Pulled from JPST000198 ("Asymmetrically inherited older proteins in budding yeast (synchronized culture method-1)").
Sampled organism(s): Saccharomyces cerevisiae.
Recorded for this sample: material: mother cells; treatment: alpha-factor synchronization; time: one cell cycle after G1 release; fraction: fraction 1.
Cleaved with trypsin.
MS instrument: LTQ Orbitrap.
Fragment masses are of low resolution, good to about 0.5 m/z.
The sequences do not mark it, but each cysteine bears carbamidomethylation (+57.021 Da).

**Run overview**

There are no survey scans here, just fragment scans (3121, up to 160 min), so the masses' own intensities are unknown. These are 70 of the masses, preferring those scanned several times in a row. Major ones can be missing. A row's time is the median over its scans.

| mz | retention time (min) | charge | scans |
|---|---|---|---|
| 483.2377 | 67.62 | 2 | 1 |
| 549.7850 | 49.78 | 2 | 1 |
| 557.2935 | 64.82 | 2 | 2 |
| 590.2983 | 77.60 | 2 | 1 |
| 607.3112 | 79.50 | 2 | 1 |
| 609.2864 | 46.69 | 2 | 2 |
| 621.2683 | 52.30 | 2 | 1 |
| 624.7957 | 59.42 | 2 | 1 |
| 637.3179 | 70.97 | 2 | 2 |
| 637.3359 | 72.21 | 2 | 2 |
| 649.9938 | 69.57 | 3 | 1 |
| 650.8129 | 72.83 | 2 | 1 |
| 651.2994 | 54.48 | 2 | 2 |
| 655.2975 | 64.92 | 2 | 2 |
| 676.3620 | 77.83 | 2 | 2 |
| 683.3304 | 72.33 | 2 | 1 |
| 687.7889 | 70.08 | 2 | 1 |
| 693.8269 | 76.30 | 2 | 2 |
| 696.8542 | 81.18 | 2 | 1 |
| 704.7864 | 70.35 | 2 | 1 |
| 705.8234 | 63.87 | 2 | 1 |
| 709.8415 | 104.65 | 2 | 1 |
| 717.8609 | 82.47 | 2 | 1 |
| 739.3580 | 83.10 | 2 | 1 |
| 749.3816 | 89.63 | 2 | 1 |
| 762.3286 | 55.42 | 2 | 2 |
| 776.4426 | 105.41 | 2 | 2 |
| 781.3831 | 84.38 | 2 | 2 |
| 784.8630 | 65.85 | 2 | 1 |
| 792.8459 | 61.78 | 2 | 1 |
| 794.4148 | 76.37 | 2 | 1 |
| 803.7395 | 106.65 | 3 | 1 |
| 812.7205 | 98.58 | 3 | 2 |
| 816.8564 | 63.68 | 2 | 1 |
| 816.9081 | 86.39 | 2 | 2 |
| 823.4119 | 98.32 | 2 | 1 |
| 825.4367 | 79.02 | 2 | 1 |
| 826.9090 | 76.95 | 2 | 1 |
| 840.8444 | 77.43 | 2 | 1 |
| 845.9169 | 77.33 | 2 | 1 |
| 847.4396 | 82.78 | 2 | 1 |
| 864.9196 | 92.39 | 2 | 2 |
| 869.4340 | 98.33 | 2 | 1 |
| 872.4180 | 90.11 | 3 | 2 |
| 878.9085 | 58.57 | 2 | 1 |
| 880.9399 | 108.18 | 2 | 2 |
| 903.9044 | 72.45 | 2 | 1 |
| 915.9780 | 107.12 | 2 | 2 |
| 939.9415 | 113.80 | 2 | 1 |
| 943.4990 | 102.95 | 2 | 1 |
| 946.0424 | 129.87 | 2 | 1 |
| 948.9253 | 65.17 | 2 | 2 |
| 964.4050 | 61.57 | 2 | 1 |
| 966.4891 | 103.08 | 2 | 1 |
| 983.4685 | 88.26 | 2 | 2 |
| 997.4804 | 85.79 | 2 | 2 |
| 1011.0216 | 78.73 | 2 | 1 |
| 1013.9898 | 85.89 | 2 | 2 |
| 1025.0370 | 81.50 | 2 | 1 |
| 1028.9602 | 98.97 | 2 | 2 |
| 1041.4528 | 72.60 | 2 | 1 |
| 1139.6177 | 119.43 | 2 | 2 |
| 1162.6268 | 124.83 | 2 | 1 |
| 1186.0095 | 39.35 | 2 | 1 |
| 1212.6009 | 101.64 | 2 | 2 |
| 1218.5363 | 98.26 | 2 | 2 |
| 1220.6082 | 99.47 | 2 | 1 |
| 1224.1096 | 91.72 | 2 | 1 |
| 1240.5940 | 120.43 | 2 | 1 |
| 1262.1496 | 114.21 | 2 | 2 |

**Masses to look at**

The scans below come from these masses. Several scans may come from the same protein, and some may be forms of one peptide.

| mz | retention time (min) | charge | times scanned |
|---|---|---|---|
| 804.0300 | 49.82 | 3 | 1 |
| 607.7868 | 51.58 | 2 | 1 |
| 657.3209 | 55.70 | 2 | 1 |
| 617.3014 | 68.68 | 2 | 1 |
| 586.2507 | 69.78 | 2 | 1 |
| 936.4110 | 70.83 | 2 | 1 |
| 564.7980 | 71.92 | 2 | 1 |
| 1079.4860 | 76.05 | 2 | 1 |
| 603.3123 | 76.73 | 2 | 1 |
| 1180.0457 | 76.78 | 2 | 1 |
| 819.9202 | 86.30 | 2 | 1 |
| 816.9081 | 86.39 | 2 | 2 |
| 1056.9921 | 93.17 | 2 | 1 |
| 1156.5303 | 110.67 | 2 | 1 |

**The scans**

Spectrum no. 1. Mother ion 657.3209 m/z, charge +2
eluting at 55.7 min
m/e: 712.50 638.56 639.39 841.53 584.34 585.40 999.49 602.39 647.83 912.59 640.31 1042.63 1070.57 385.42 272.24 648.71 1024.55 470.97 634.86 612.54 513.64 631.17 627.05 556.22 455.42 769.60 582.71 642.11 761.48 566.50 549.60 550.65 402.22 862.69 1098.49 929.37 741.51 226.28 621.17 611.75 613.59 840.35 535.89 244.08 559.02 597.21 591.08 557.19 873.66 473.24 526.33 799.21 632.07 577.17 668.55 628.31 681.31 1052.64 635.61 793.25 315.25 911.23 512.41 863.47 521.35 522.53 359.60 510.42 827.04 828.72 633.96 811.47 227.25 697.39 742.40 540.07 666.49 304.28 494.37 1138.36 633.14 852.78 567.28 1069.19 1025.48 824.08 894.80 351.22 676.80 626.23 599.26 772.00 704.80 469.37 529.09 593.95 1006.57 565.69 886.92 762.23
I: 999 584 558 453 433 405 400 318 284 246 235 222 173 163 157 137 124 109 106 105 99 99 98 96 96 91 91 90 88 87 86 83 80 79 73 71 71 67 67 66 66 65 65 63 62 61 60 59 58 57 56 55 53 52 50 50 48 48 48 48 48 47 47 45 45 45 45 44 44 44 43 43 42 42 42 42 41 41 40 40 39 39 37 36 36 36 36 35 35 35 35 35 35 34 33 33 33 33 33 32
Ranked matches:
  DQASAEPTEIPR | confident
From: Ribosome assembly 1 protein (RSA1, Q08932)
Peak annotations:
| m/z | ion |
|---|---|
| 712.50 | y6 |
| 841.53 | y7 |
| 584.34 | b6-H2O |
| 999.49 | y9 |
| 602.39 | b6 |
| 912.59 | y8 |
| 1042.63 | b10 |
| 1070.57 | y10 |
| 385.42 | y3 |
| 272.24 | y2 |
| 1024.55 | b10-H2O |
| 455.42 | b5-H2O |
| 402.22 | b4 |
| 929.37 | b9 |
| 226.28 | b2-H2O |
| 244.08 | b2 |
| 473.24 | b5 |
| 681.31 | b7-H2O |
| 1052.64 | y10-H2O |
| 315.25 | b3 |

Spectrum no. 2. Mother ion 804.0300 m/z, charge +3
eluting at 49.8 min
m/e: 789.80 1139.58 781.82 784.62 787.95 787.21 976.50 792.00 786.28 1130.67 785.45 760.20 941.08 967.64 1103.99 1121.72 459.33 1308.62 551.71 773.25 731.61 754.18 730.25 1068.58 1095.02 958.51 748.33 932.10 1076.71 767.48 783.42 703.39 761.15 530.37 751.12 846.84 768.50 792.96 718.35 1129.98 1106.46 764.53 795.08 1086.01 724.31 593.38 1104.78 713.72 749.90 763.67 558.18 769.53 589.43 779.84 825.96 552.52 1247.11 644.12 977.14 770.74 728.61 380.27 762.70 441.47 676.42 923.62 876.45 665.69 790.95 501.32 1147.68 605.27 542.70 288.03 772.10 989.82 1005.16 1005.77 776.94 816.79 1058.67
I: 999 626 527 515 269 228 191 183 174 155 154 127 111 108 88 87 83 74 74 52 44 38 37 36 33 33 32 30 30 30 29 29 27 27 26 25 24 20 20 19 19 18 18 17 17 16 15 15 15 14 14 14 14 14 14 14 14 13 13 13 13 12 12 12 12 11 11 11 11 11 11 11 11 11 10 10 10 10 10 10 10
Ranked matches:
  EKETTESPAETTTGTSTEAPSAAN | confident
From: Multisite-specific tRNA:(cytosine-C(5))-methyltransferase (NCL1, P38205)
Peak annotations:
| m/z | ion |
|---|---|
| 1139.58 | b23²⁺ |
| 787.21 | b7-H2O |
| 976.50 | b19²⁺ |
| 1130.67 | b23-H2O²⁺ |
| 760.20 | y8 |
| 941.08 | b18²⁺ |
| 967.64 | b19-H2O²⁺ |
| 1103.99 | b22²⁺ |
| 459.33 | y5 |
| 1308.62 | y14 |
| 551.71 | b10²⁺ |
| 1068.58 | b21²⁺ |
| 1095.02 | b22-H2O²⁺ |
| 932.10 | b18-H2O²⁺ |
| 703.39 | b13²⁺ |
| 761.15 | y8 iso1 |
| 530.37 | y6 |

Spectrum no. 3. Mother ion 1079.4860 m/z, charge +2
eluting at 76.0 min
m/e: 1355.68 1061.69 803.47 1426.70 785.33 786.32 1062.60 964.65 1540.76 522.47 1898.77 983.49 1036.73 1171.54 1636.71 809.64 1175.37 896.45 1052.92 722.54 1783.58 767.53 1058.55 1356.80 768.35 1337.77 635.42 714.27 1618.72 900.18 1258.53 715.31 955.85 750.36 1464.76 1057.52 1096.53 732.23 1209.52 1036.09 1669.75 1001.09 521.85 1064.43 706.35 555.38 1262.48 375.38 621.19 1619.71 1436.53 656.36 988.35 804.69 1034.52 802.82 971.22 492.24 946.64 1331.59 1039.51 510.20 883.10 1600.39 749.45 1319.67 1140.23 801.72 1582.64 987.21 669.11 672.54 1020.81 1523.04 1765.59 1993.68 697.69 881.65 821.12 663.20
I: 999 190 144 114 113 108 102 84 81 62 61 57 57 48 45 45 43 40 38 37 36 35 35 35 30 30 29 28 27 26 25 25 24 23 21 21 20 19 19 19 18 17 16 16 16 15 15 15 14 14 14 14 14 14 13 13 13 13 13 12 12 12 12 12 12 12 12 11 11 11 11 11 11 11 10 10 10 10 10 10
Ranked matches:
  TEEEENAPSSTSSSSIFDIK | confident
From: DNA topoisomerase 2 (TOP2, P06786)
Peak annotations:
| m/z | ion |
|---|---|
| 1355.68 | y13 |
| 803.47 | b7 |
| 1426.70 | y14 |
| 785.33 | b7-H2O |
| 964.65 | y18²⁺ |
| 1540.76 | y15 |
| 522.47 | y4 |
| 1898.77 | b18 |
| 983.49 | y9 |
| 1171.54 | y11 |
| 1636.71 | b16 |
| 809.64 | y7 |
| 1175.37 | b11 |
| 896.45 | y8 |
| 722.54 | y6 |
| 1356.80 | y13 iso1 |
| 1337.77 | y13-H2O |
| 635.42 | y5 |
| 714.27 | b6-H2O |
| 1618.72 | b16-H2O |
| 1258.53 | y12 |
| 1057.52 | b10-NH3 |
| 1262.48 | b12 |
| 1436.53 | b14 |

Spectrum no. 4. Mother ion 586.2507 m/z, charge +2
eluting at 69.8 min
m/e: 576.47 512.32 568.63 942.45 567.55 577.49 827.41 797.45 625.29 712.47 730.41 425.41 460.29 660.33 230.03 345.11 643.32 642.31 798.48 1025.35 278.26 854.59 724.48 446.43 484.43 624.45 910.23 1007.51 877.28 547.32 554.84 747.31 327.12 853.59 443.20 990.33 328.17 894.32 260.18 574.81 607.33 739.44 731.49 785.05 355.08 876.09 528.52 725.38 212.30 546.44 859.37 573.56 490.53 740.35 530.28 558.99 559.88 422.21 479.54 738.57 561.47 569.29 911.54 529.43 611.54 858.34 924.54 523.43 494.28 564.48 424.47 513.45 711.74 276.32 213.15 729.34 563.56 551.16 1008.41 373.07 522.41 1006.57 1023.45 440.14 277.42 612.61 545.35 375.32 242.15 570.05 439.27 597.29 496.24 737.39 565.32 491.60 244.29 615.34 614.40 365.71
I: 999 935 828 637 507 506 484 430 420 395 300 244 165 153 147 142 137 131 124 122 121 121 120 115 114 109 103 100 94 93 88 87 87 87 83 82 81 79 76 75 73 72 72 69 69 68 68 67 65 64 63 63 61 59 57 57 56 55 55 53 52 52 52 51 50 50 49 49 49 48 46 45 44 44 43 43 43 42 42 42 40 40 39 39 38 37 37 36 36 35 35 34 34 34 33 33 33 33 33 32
Ranked matches:
  DNDDSISFMK | confident
From: eIF-2-alpha kinase activator GCN1 (GCN1, P33892)
Peak annotations:
| m/z | ion |
|---|---|
| 512.32 | y4 |
| 942.45 | y8 |
| 827.41 | y7 |
| 625.29 | y5 |
| 712.47 | y6 |
| 425.41 | y3 |
| 460.29 | b4 |
| 660.33 | b6 |
| 230.03 | b2 |
| 345.11 | b3 |
| 643.32 | b6-NH3 |
| 642.31 | b6-H2O |
| 1025.35 | b9 |
| 278.26 | y2 |
| 1007.51 | b9-H2O |
| 877.28 | b8-NH3 |
| 547.32 | b5 |
| 747.31 | b7 |
| 327.12 | b3-H2O |
| 443.20 | b4-NH3 |
| 894.32 | b8 |
| 260.18 | y2-H2O |
| 607.33 | y5-H2O |
| 530.28 | b5-NH3 |
| 924.54 | y8-H2O |
| 494.28 | y4-H2O |
| 513.45 | y4 iso1 |
| 729.34 | b7-H2O |

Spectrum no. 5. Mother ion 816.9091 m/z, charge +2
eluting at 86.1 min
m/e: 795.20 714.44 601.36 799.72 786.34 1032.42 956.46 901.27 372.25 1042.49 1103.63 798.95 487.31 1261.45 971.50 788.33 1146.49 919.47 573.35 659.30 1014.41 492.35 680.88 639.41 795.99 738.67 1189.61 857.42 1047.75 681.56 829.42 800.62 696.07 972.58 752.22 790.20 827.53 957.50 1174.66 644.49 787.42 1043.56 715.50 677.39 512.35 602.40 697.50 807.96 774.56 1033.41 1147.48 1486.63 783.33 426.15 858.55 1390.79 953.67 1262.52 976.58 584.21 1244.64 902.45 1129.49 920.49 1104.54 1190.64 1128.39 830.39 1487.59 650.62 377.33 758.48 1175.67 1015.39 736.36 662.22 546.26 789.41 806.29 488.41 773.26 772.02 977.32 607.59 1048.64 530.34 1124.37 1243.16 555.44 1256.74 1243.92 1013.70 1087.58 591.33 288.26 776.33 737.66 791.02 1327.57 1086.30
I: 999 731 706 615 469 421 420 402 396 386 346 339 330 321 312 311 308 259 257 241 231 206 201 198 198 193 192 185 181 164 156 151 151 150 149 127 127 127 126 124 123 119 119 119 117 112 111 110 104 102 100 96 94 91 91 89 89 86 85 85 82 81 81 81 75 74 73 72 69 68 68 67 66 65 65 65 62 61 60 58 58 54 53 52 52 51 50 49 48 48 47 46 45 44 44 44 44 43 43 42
Ranked matches:
  EISEAFEILNDPQK | confident
From: Protein SIS1 (SIS1, P25294)
Peak annotations:
| m/z | ion |
|---|---|
| 714.44 | y6 |
| 601.36 | y5 |
| 1032.42 | b9 |
| 956.46 | y8 |
| 372.25 | y3 |
| 1103.63 | y9 |
| 487.31 | y4 |
| 788.33 | b7-H2O |
| 1146.49 | b10 |
| 919.47 | b8 |
| 659.30 | b6-H2O |
| 696.07 | y12²⁺ |
| 827.53 | y7 |
| 957.50 | y8 iso1 |
| 1174.66 | y10 |
| 715.50 | y6 iso1 |
| 677.39 | b6 |
| 512.35 | b5-H2O |
| 602.40 | y5 iso1 |
| 807.96 | precursor-H2O²⁺ |
| 1033.41 | b9 iso1 |
| 1147.48 | b10 iso1 |
| 1390.79 | y12 |
| 584.21 | y5-NH3 |
| 1244.64 | b11-NH3 |
| 1129.49 | b10-NH3 |
| 920.49 | b8 iso1 |
| 1104.54 | y9 iso1 |
| 1175.67 | y10 iso1 |
| 806.29 | b7 |
| 488.41 | y4 iso1 |
| 530.34 | b5 |

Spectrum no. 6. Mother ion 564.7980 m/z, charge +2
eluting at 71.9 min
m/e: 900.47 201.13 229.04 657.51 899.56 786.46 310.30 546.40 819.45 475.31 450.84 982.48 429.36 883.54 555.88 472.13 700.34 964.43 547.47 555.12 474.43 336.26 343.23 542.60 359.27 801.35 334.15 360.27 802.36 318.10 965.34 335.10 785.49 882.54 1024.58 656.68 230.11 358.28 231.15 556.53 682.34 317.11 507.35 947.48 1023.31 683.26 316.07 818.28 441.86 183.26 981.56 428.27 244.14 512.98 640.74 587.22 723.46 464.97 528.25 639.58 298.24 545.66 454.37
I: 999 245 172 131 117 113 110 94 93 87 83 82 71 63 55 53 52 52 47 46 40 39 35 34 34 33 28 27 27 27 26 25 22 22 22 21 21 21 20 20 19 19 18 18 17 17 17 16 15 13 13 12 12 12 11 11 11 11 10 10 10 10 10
Ranked matches:
  DINEDILYK[Label:13C(6)] | confident
From: L-asparaginase 1 (ASP1, P38986)
Peak annotations:
| m/z | ion |
|---|---|
| 900.47 | y7 |
| 201.13 | a2 |
| 229.04 | b2 |
| 657.51 | y5 |
| 786.46 | y6 |
| 450.84 | y7²⁺ |
| 429.36 | y3 |
| 883.54 | y7-NH3 |
| 555.88 | precursor-H2O²⁺ |
| 472.13 | b4 |
| 700.34 | b6 |
| 343.23 | b3 |
| 785.49 | a7 |
| 882.54 | y7-H2O |

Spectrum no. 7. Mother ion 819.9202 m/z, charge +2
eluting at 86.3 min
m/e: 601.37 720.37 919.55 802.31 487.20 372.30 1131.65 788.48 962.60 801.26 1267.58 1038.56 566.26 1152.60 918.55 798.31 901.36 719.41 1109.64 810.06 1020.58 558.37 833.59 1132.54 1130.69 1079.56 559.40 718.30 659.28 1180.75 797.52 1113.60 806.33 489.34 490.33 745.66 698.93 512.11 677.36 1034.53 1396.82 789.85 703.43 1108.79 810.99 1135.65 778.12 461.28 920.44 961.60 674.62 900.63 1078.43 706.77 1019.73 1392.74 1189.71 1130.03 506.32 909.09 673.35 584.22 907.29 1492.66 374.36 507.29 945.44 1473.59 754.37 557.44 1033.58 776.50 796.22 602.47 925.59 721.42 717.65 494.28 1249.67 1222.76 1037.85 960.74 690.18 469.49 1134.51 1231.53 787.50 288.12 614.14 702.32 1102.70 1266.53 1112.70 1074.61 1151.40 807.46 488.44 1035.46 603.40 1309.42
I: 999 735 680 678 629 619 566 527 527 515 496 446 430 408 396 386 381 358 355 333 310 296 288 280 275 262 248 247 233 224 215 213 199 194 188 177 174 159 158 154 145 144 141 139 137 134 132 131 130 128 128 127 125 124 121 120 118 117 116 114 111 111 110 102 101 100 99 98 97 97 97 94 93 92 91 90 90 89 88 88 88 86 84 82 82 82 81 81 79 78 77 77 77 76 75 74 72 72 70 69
Compared with scan 5, the neutral mass is about 6.02 Da heavier. The peaks in common include scan 5's b6, b7 and b8. Moved by the same mass: scan 5's y6 to 720.37, y7 to 833.59, y8 to 962.60, y9 to 1109.64, y10 to 1180.75.
Ranked matches:
  EISEAFEILNDPQK[Label:13C(6)] | confident
From: Protein SIS1 (SIS1, P25294)
Peak annotations:
| m/z | ion |
|---|---|
| 720.37 | y6 |
| 919.55 | b8 |
| 962.60 | y8 |
| 1109.64 | y9 |
| 833.59 | y7 |
| 659.28 | b6-H2O |
| 1180.75 | y10 |
| 806.33 | b7 |
| 698.93 | y12²⁺ |
| 677.36 | b6 |
| 1396.82 | y12 |
| 703.43 | y6-NH3 |
| 920.44 | b8 iso1 |
| 721.42 | y6 iso1 |
| 702.32 | y6-H2O |
| 807.46 | b7 iso1 |

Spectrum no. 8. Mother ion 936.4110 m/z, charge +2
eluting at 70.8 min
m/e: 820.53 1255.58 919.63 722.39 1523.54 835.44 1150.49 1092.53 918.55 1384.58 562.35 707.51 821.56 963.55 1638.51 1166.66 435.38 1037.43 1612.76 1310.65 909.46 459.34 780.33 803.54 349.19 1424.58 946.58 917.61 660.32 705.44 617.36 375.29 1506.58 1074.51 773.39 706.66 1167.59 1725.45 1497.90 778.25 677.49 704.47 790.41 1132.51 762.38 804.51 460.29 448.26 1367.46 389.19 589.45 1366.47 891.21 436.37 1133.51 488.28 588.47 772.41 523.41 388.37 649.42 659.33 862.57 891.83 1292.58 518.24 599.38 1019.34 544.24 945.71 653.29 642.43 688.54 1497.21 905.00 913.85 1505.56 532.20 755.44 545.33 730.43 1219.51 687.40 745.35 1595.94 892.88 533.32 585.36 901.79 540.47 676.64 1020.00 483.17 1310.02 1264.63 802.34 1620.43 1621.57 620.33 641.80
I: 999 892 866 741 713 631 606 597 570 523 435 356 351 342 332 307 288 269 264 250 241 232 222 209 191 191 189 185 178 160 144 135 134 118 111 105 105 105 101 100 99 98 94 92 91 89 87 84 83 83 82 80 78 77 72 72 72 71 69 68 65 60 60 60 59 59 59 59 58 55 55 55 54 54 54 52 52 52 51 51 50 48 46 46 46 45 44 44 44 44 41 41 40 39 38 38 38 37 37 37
Ranked matches:
  VCDIEYEQLCNVDSK | confident
From: L-asparaginase 1 (ASP1, P38986)
Peak annotations:
| m/z | ion |
|---|---|
| 1255.58 | y10 |
| 722.39 | y6 |
| 1523.54 | b12 |
| 835.44 | y7 |
| 1150.49 | b9 |
| 1092.53 | y9 |
| 1384.58 | y11 |
| 562.35 | y5 |
| 963.55 | y8 |
| 1037.43 | b8 |
| 1612.76 | y13 |
| 1310.65 | b10 |
| 909.46 | b7 |
| 780.33 | b6 |
| 349.19 | y3 |
| 1424.58 | b11 |
| 617.36 | b5 |
| 375.29 | b3 |
| 1506.58 | b12-NH3 |
| 1074.51 | y9-H2O |
| 1497.90 | y12 |
| 1132.51 | b9-H2O |
| 762.38 | b6-H2O |
| 448.26 | y4 |
| 488.28 | b4 |
| 1292.58 | b10-H2O |
| 599.38 | b5-H2O |
| 1019.34 | b8-H2O |
| 544.24 | y5-H2O |

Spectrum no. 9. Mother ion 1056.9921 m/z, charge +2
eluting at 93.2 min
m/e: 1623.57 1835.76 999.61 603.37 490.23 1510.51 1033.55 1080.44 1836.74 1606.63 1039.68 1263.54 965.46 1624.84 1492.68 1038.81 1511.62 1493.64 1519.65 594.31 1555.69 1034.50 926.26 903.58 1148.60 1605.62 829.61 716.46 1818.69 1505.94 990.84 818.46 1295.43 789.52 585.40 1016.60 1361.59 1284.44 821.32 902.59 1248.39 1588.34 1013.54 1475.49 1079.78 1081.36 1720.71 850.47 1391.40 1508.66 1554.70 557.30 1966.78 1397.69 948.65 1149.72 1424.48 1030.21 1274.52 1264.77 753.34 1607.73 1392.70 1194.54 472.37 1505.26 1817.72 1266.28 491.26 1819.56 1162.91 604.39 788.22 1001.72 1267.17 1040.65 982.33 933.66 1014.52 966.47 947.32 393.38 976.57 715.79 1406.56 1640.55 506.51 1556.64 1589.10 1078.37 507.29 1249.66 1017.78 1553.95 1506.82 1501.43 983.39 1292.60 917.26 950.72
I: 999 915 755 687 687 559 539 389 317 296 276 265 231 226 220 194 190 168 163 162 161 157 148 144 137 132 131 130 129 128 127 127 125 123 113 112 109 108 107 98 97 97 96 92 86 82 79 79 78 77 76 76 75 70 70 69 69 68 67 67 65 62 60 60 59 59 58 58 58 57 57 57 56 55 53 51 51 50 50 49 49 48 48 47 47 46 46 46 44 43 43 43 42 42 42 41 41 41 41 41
Ranked matches:
  DFSEENKDDGFLILPDMK | confident
From: m7GpppX diphosphatase (DCS1, Q06151)
Peak annotations:
| m/z | ion |
|---|---|
| 1623.57 | b14 |
| 1835.76 | b16 |
| 999.61 | y17²⁺ |
| 603.37 | y5 |
| 490.23 | y4 |
| 1510.51 | b13 |
| 1033.55 | y9 |
| 1080.44 | b9 |
| 1836.74 | b16 iso1 |
| 1606.63 | b14-NH3 |
| 1263.54 | y11 |
| 965.46 | b8 |
| 1492.68 | b13-H2O |
| 1511.62 | b13 iso1 |
| 1034.50 | y9 iso1 |
| 926.26 | y16²⁺ |
| 1148.60 | y10 |
| 1605.62 | b14-H2O |
| 829.61 | y7 |
| 716.46 | y6 |
| 1818.69 | b16-NH3 |
| 1505.94 | y13 |
| 585.40 | y5-H2O |
| 1016.60 | y9-NH3 |
| 1284.44 | b11 |
| 1081.36 | b9 iso1 |
| 1720.71 | b15 |
| 850.47 | b7 |
| 1966.78 | b17 |
| 1397.69 | b12 |
| 1149.72 | y10 iso1 |
| 753.34 | y13²⁺ |
| 1607.73 | b14-NH3 iso1 |
| 1817.72 | b16-H2O |
| 491.26 | y4 iso1 |
| 1819.56 | b16-NH3 iso1 |
| 604.39 | y5 iso1 |
| 966.47 | b8 iso1 |
| 947.32 | b8-H2O |
| 976.57 | y8 |
| 1017.78 | y9-NH3 iso1 |
| 1506.82 | y13 iso1 |

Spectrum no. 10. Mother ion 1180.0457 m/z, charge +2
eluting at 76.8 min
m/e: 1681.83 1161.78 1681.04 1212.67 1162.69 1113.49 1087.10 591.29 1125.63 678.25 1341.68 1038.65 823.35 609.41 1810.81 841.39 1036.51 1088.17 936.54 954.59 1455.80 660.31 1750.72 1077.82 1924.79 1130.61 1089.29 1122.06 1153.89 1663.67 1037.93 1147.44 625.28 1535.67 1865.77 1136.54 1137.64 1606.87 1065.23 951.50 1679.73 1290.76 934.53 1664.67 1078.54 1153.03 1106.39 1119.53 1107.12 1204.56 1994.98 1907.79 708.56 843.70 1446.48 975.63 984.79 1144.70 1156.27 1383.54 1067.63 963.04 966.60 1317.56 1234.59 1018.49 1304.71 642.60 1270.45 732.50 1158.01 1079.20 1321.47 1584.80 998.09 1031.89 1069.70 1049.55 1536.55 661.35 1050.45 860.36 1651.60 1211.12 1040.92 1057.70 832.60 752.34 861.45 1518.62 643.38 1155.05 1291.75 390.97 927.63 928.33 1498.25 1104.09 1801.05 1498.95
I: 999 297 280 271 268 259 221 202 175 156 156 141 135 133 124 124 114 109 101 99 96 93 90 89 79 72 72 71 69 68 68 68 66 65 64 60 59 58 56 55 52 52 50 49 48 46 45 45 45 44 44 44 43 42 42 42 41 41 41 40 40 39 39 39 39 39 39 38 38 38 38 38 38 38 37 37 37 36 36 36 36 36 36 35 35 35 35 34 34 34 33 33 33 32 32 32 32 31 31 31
Ranked matches:
  SVTFNEPENESSSQDVDELVK[Label:13C(6)] | confident
From: Eukaryotic initiation factor 4F subunit p130 (TIF4632, P39936)
Peak annotations:
| m/z | ion |
|---|---|
| 1681.83 | y15 |
| 1212.67 | y11 |
| 1087.10 | y19²⁺ |
| 591.29 | y5-H2O |
| 1125.63 | y10 |
| 678.25 | b6 |
| 1341.68 | y12 |
| 1038.65 | y9 |
| 823.35 | y7 |
| 609.41 | y5 |
| 1810.81 | y16 |
| 841.39 | y15²⁺ |
| 1036.51 | y18²⁺ |
| 1455.80 | y13 |
| 660.31 | b6-H2O |
| 1750.72 | b16 |
| 1924.79 | y17 |
| 1130.61 | b10-NH3 |
| 1147.44 | b10 |
| 1865.77 | b17 |
| 951.50 | y8 |
| 934.53 | y8-NH3 |
| 1119.53 | a10 |
| 1994.98 | b18 |
| 1907.79 | y17-NH3 |
| 708.56 | y6 |
| 963.04 | y17²⁺ |
| 1234.59 | b11 |
| 1018.49 | b9 |
| 1304.71 | b12-NH3 |
| 1321.47 | b12 |
| 1584.80 | y14 |
| 1651.60 | b15 |
| 1518.62 | b14-H2O |

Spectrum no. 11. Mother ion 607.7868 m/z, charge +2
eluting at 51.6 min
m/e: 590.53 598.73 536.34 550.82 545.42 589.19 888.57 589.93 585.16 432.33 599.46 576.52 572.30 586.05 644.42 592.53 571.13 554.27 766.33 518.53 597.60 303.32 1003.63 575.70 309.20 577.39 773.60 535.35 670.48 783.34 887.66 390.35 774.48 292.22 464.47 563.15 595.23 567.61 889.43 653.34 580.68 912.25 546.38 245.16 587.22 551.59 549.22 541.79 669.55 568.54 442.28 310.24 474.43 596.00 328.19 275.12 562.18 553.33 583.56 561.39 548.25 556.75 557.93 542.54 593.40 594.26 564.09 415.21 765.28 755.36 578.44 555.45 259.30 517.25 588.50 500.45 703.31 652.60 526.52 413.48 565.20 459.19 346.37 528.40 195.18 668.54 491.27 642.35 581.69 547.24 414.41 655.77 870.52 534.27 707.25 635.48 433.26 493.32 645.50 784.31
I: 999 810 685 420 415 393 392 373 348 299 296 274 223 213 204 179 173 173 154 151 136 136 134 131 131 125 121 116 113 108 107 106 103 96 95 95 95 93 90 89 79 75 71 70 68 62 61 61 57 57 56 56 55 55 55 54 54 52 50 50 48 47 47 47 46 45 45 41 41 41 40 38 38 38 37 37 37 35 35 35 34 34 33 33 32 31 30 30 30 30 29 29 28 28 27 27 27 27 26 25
Ranked matches:
  NPDDEVIEQR | confident
From: Peptidyl-prolyl cis-trans isomerase CYP7 (CPR7, P47103)
Peak annotations:
| m/z | ion |
|---|---|
| 598.73 | precursor-H2O²⁺ |
| 550.82 | y9²⁺ |
| 545.42 | y4 |
| 888.57 | y7 |
| 432.33 | y3 |
| 644.42 | y5 |
| 554.27 | b5-NH3 |
| 766.33 | b7-NH3 |
| 303.32 | y2 |
| 1003.63 | y8 |
| 309.20 | b3-H2O |
| 773.60 | y6 |
| 670.48 | b6 |
| 783.34 | b7 |
| 889.43 | y7 iso1 |
| 653.34 | b6-NH3 |
| 546.38 | y4 iso1 |
| 442.28 | b4 |
| 553.33 | b5-H2O |
| 555.45 | b5-NH3 iso1 |
| 528.40 | y4-NH3 |
| 195.18 | b2-NH3 |
| 642.35 | a6 |
| 870.52 | y7-H2O |
| 433.26 | y3 iso1 |
| 645.50 | y5 iso1 |
| 784.31 | b7 iso1 |

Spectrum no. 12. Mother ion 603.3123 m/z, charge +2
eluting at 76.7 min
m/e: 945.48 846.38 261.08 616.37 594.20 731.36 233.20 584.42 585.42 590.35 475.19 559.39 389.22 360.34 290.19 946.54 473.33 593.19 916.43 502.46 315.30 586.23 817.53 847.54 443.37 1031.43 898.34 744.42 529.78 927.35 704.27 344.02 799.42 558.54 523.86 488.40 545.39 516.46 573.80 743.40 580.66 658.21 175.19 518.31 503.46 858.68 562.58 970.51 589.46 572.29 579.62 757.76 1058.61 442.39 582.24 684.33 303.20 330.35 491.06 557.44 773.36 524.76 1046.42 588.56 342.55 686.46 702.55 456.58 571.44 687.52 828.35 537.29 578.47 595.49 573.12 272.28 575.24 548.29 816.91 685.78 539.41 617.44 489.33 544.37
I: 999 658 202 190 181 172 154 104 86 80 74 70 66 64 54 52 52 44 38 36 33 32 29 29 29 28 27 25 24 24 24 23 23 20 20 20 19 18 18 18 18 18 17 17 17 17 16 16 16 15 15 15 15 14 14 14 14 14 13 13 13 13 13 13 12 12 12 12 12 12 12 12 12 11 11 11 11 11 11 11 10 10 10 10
Ranked matches:
  FLVDDGGLVDR | confident
From: eIF-2-alpha kinase activator GCN1 (GCN1, P33892)
Peak annotations:
| m/z | ion |
|---|---|
| 945.48 | y9 |
| 846.38 | y8 |
| 261.08 | b2 |
| 616.37 | y6 |
| 594.20 | precursor-H2O²⁺ |
| 731.36 | y7 |
| 233.20 | a2 |
| 590.35 | b5 |
| 475.19 | b4 |
| 559.39 | y5 |
| 389.22 | y3 |
| 360.34 | b3 |
| 290.19 | y2 |
| 946.54 | y9 iso1 |
| 473.33 | y9²⁺ |
| 916.43 | b9 |
| 502.46 | y4 |
| 817.53 | b8 |
| 847.54 | y8 iso1 |
| 1031.43 | b10 |
| 529.78 | y10²⁺ |
| 704.27 | b7 |
| 799.42 | b8-H2O |
| 617.44 | y6 iso1 |

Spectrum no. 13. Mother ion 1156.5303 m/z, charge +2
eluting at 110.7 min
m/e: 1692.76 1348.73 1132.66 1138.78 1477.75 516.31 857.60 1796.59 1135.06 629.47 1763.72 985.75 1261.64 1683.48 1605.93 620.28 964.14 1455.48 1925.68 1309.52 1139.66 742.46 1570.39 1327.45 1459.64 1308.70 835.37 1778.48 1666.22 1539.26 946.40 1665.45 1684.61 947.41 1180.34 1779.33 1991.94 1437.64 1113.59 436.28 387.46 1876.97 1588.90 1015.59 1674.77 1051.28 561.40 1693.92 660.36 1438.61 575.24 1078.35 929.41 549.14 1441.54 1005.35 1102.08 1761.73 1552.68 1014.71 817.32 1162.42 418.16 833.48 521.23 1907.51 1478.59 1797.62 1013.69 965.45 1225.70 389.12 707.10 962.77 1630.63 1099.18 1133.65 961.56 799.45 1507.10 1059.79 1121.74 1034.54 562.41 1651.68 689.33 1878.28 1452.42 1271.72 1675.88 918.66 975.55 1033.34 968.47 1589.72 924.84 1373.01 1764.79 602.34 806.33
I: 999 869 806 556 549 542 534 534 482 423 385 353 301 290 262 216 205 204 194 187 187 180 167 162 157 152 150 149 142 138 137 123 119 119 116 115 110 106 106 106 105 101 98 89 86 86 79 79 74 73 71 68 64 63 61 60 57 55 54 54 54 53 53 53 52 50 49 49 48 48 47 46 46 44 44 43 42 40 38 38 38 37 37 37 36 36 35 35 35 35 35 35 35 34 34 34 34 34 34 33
Ranked matches:
  CCDLASQESEFQDIIEVIR | confident
From: Aspartokinase (HOM3, P10869)
Peak annotations:
| m/z | ion |
|---|---|
| 1692.76 | y14 |
| 1348.73 | y11 |
| 1132.66 | y9 |
| 1477.75 | y12 |
| 516.31 | y4 |
| 857.60 | y7 |
| 1796.59 | b15 |
| 629.47 | y5 |
| 1763.72 | y15 |
| 985.75 | y8 |
| 1261.64 | y10 |
| 1683.48 | b14 |
| 1605.93 | y13 |
| 620.28 | b5 |
| 964.14 | b8 |
| 1455.48 | b12 |
| 1925.68 | b16 |
| 1309.52 | b11-H2O |
| 742.46 | y6 |
| 1570.39 | b13 |
| 1327.45 | b11 |
| 1459.64 | y12-H2O |
| 835.37 | b7 |
| 946.40 | b8-H2O |
| 1665.45 | b14-H2O |
| 1684.61 | b14 iso1 |
| 1180.34 | b10 |
| 1991.94 | y17 |
| 1437.64 | b12-H2O |
| 436.28 | b3 |
| 387.46 | y3 |
| 1876.97 | y16 |
| 1588.90 | y13-NH3 |
| 1674.77 | y14-H2O |
| 1051.28 | b9 |
| 1693.92 | y14 iso1 |
| 549.14 | b4 |
| 1552.68 | b13-H2O |
| 817.32 | b7-H2O |
| 1162.42 | b10-H2O |
| 418.16 | b3-H2O |
| 521.23 | a4 |
| 1478.59 | y12 iso1 |
| 1797.62 | b15 iso1 |
| 707.10 | b6 |
| 1133.65 | y9 iso1 |
| 689.33 | b6-H2O |
| 1033.34 | b9-H2O |
| 968.47 | y8-NH3 |
| 1589.72 | y13-NH3 iso1 |
| 1764.79 | y15 iso1 |
| 602.34 | b5-H2O |

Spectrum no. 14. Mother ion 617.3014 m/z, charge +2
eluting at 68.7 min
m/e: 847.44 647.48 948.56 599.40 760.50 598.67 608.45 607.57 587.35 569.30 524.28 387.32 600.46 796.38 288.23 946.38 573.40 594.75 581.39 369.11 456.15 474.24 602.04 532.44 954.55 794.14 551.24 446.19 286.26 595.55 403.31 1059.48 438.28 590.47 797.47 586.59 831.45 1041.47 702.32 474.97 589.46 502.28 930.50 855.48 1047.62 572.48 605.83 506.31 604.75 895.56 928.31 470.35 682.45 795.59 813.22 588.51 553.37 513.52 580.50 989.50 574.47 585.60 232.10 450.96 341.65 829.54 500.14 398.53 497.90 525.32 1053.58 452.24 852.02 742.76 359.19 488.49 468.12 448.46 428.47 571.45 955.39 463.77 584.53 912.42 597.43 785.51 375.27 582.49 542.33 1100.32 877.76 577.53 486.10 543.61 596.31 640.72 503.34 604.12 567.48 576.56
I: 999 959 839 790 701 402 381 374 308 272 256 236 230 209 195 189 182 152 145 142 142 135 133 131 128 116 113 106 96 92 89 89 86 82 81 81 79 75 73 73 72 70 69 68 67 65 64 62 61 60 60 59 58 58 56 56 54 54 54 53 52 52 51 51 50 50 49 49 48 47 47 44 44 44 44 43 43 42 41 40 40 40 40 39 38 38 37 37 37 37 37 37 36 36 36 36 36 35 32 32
Ranked matches:
  ADVTSLDEDLR | confident
From: Transgelin (SCP1, Q08873)
Peak annotations:
| m/z | ion |
|---|---|
| 847.44 | y7 |
| 647.48 | y5 |
| 948.56 | y8 |
| 760.50 | y6 |
| 608.45 | precursor-H2O²⁺ |
| 587.35 | b6 |
| 569.30 | b6-H2O |
| 524.28 | y9²⁺ |
| 387.32 | b4 |
| 288.23 | y2 |
| 946.38 | b9 |
| 474.24 | b5 |
| 532.44 | y4 |
| 286.26 | b3 |
| 403.31 | y3 |
| 1059.48 | b10 |
| 831.45 | b8 |
| 1041.47 | b10-H2O |
| 702.32 | b7 |
| 930.50 | y8-H2O |
| 1047.62 | y9 |
| 588.51 | b6 iso1 |
| 829.54 | y7-H2O |
| 359.19 | a4 |

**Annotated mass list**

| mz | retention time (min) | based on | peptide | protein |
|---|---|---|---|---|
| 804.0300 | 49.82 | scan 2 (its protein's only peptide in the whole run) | EKETTESPAETTTGTSTEAPSAAN | NCL1 (rests on one peptide) |
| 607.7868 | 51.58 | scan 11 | NPDDEVIEQR | CPR7 |
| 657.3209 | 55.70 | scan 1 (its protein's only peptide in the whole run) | DQASAEPTEIPR | RSA1 (rests on one peptide) |
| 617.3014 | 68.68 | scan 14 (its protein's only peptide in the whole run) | ADVTSLDEDLR | SCP1 (rests on one peptide) |
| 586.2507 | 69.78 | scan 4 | DNDDSISFMK | GCN1 |
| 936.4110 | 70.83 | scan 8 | VCDIEYEQLCNVDSK | ASP1 |
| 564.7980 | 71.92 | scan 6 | DINEDILYK[Label:13C(6)] | ASP1 |
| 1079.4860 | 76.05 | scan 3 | TEEEENAPSSTSSSSIFDIK | TOP2 |
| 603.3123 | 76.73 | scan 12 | FLVDDGGLVDR | GCN1 |
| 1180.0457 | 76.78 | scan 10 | SVTFNEPENESSSQDVDELVK[Label:13C(6)] | TIF4632 |
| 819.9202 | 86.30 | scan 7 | EISEAFEILNDPQK[Label:13C(6)] | SIS1 |
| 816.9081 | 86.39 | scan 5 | EISEAFEILNDPQK | SIS1 |
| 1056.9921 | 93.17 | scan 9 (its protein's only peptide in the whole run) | DFSEENKDDGFLILPDMK | DCS1 (rests on one peptide) |
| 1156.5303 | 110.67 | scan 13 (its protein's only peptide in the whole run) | CCDLASQESEFQDIIEVIR | HOM3 (rests on one peptide) |

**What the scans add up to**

- Scans 4 and 12: 2 peptides of eIF-2-alpha kinase activator GCN1 (GCN1, P33892). These scans cover residues 189-198 and 1211-1221 of its 2672 residues.
- Scans 6 and 8: 2 peptides of L-asparaginase 1 (ASP1, P38986). These scans cover residues 97-120 of its 381 residues.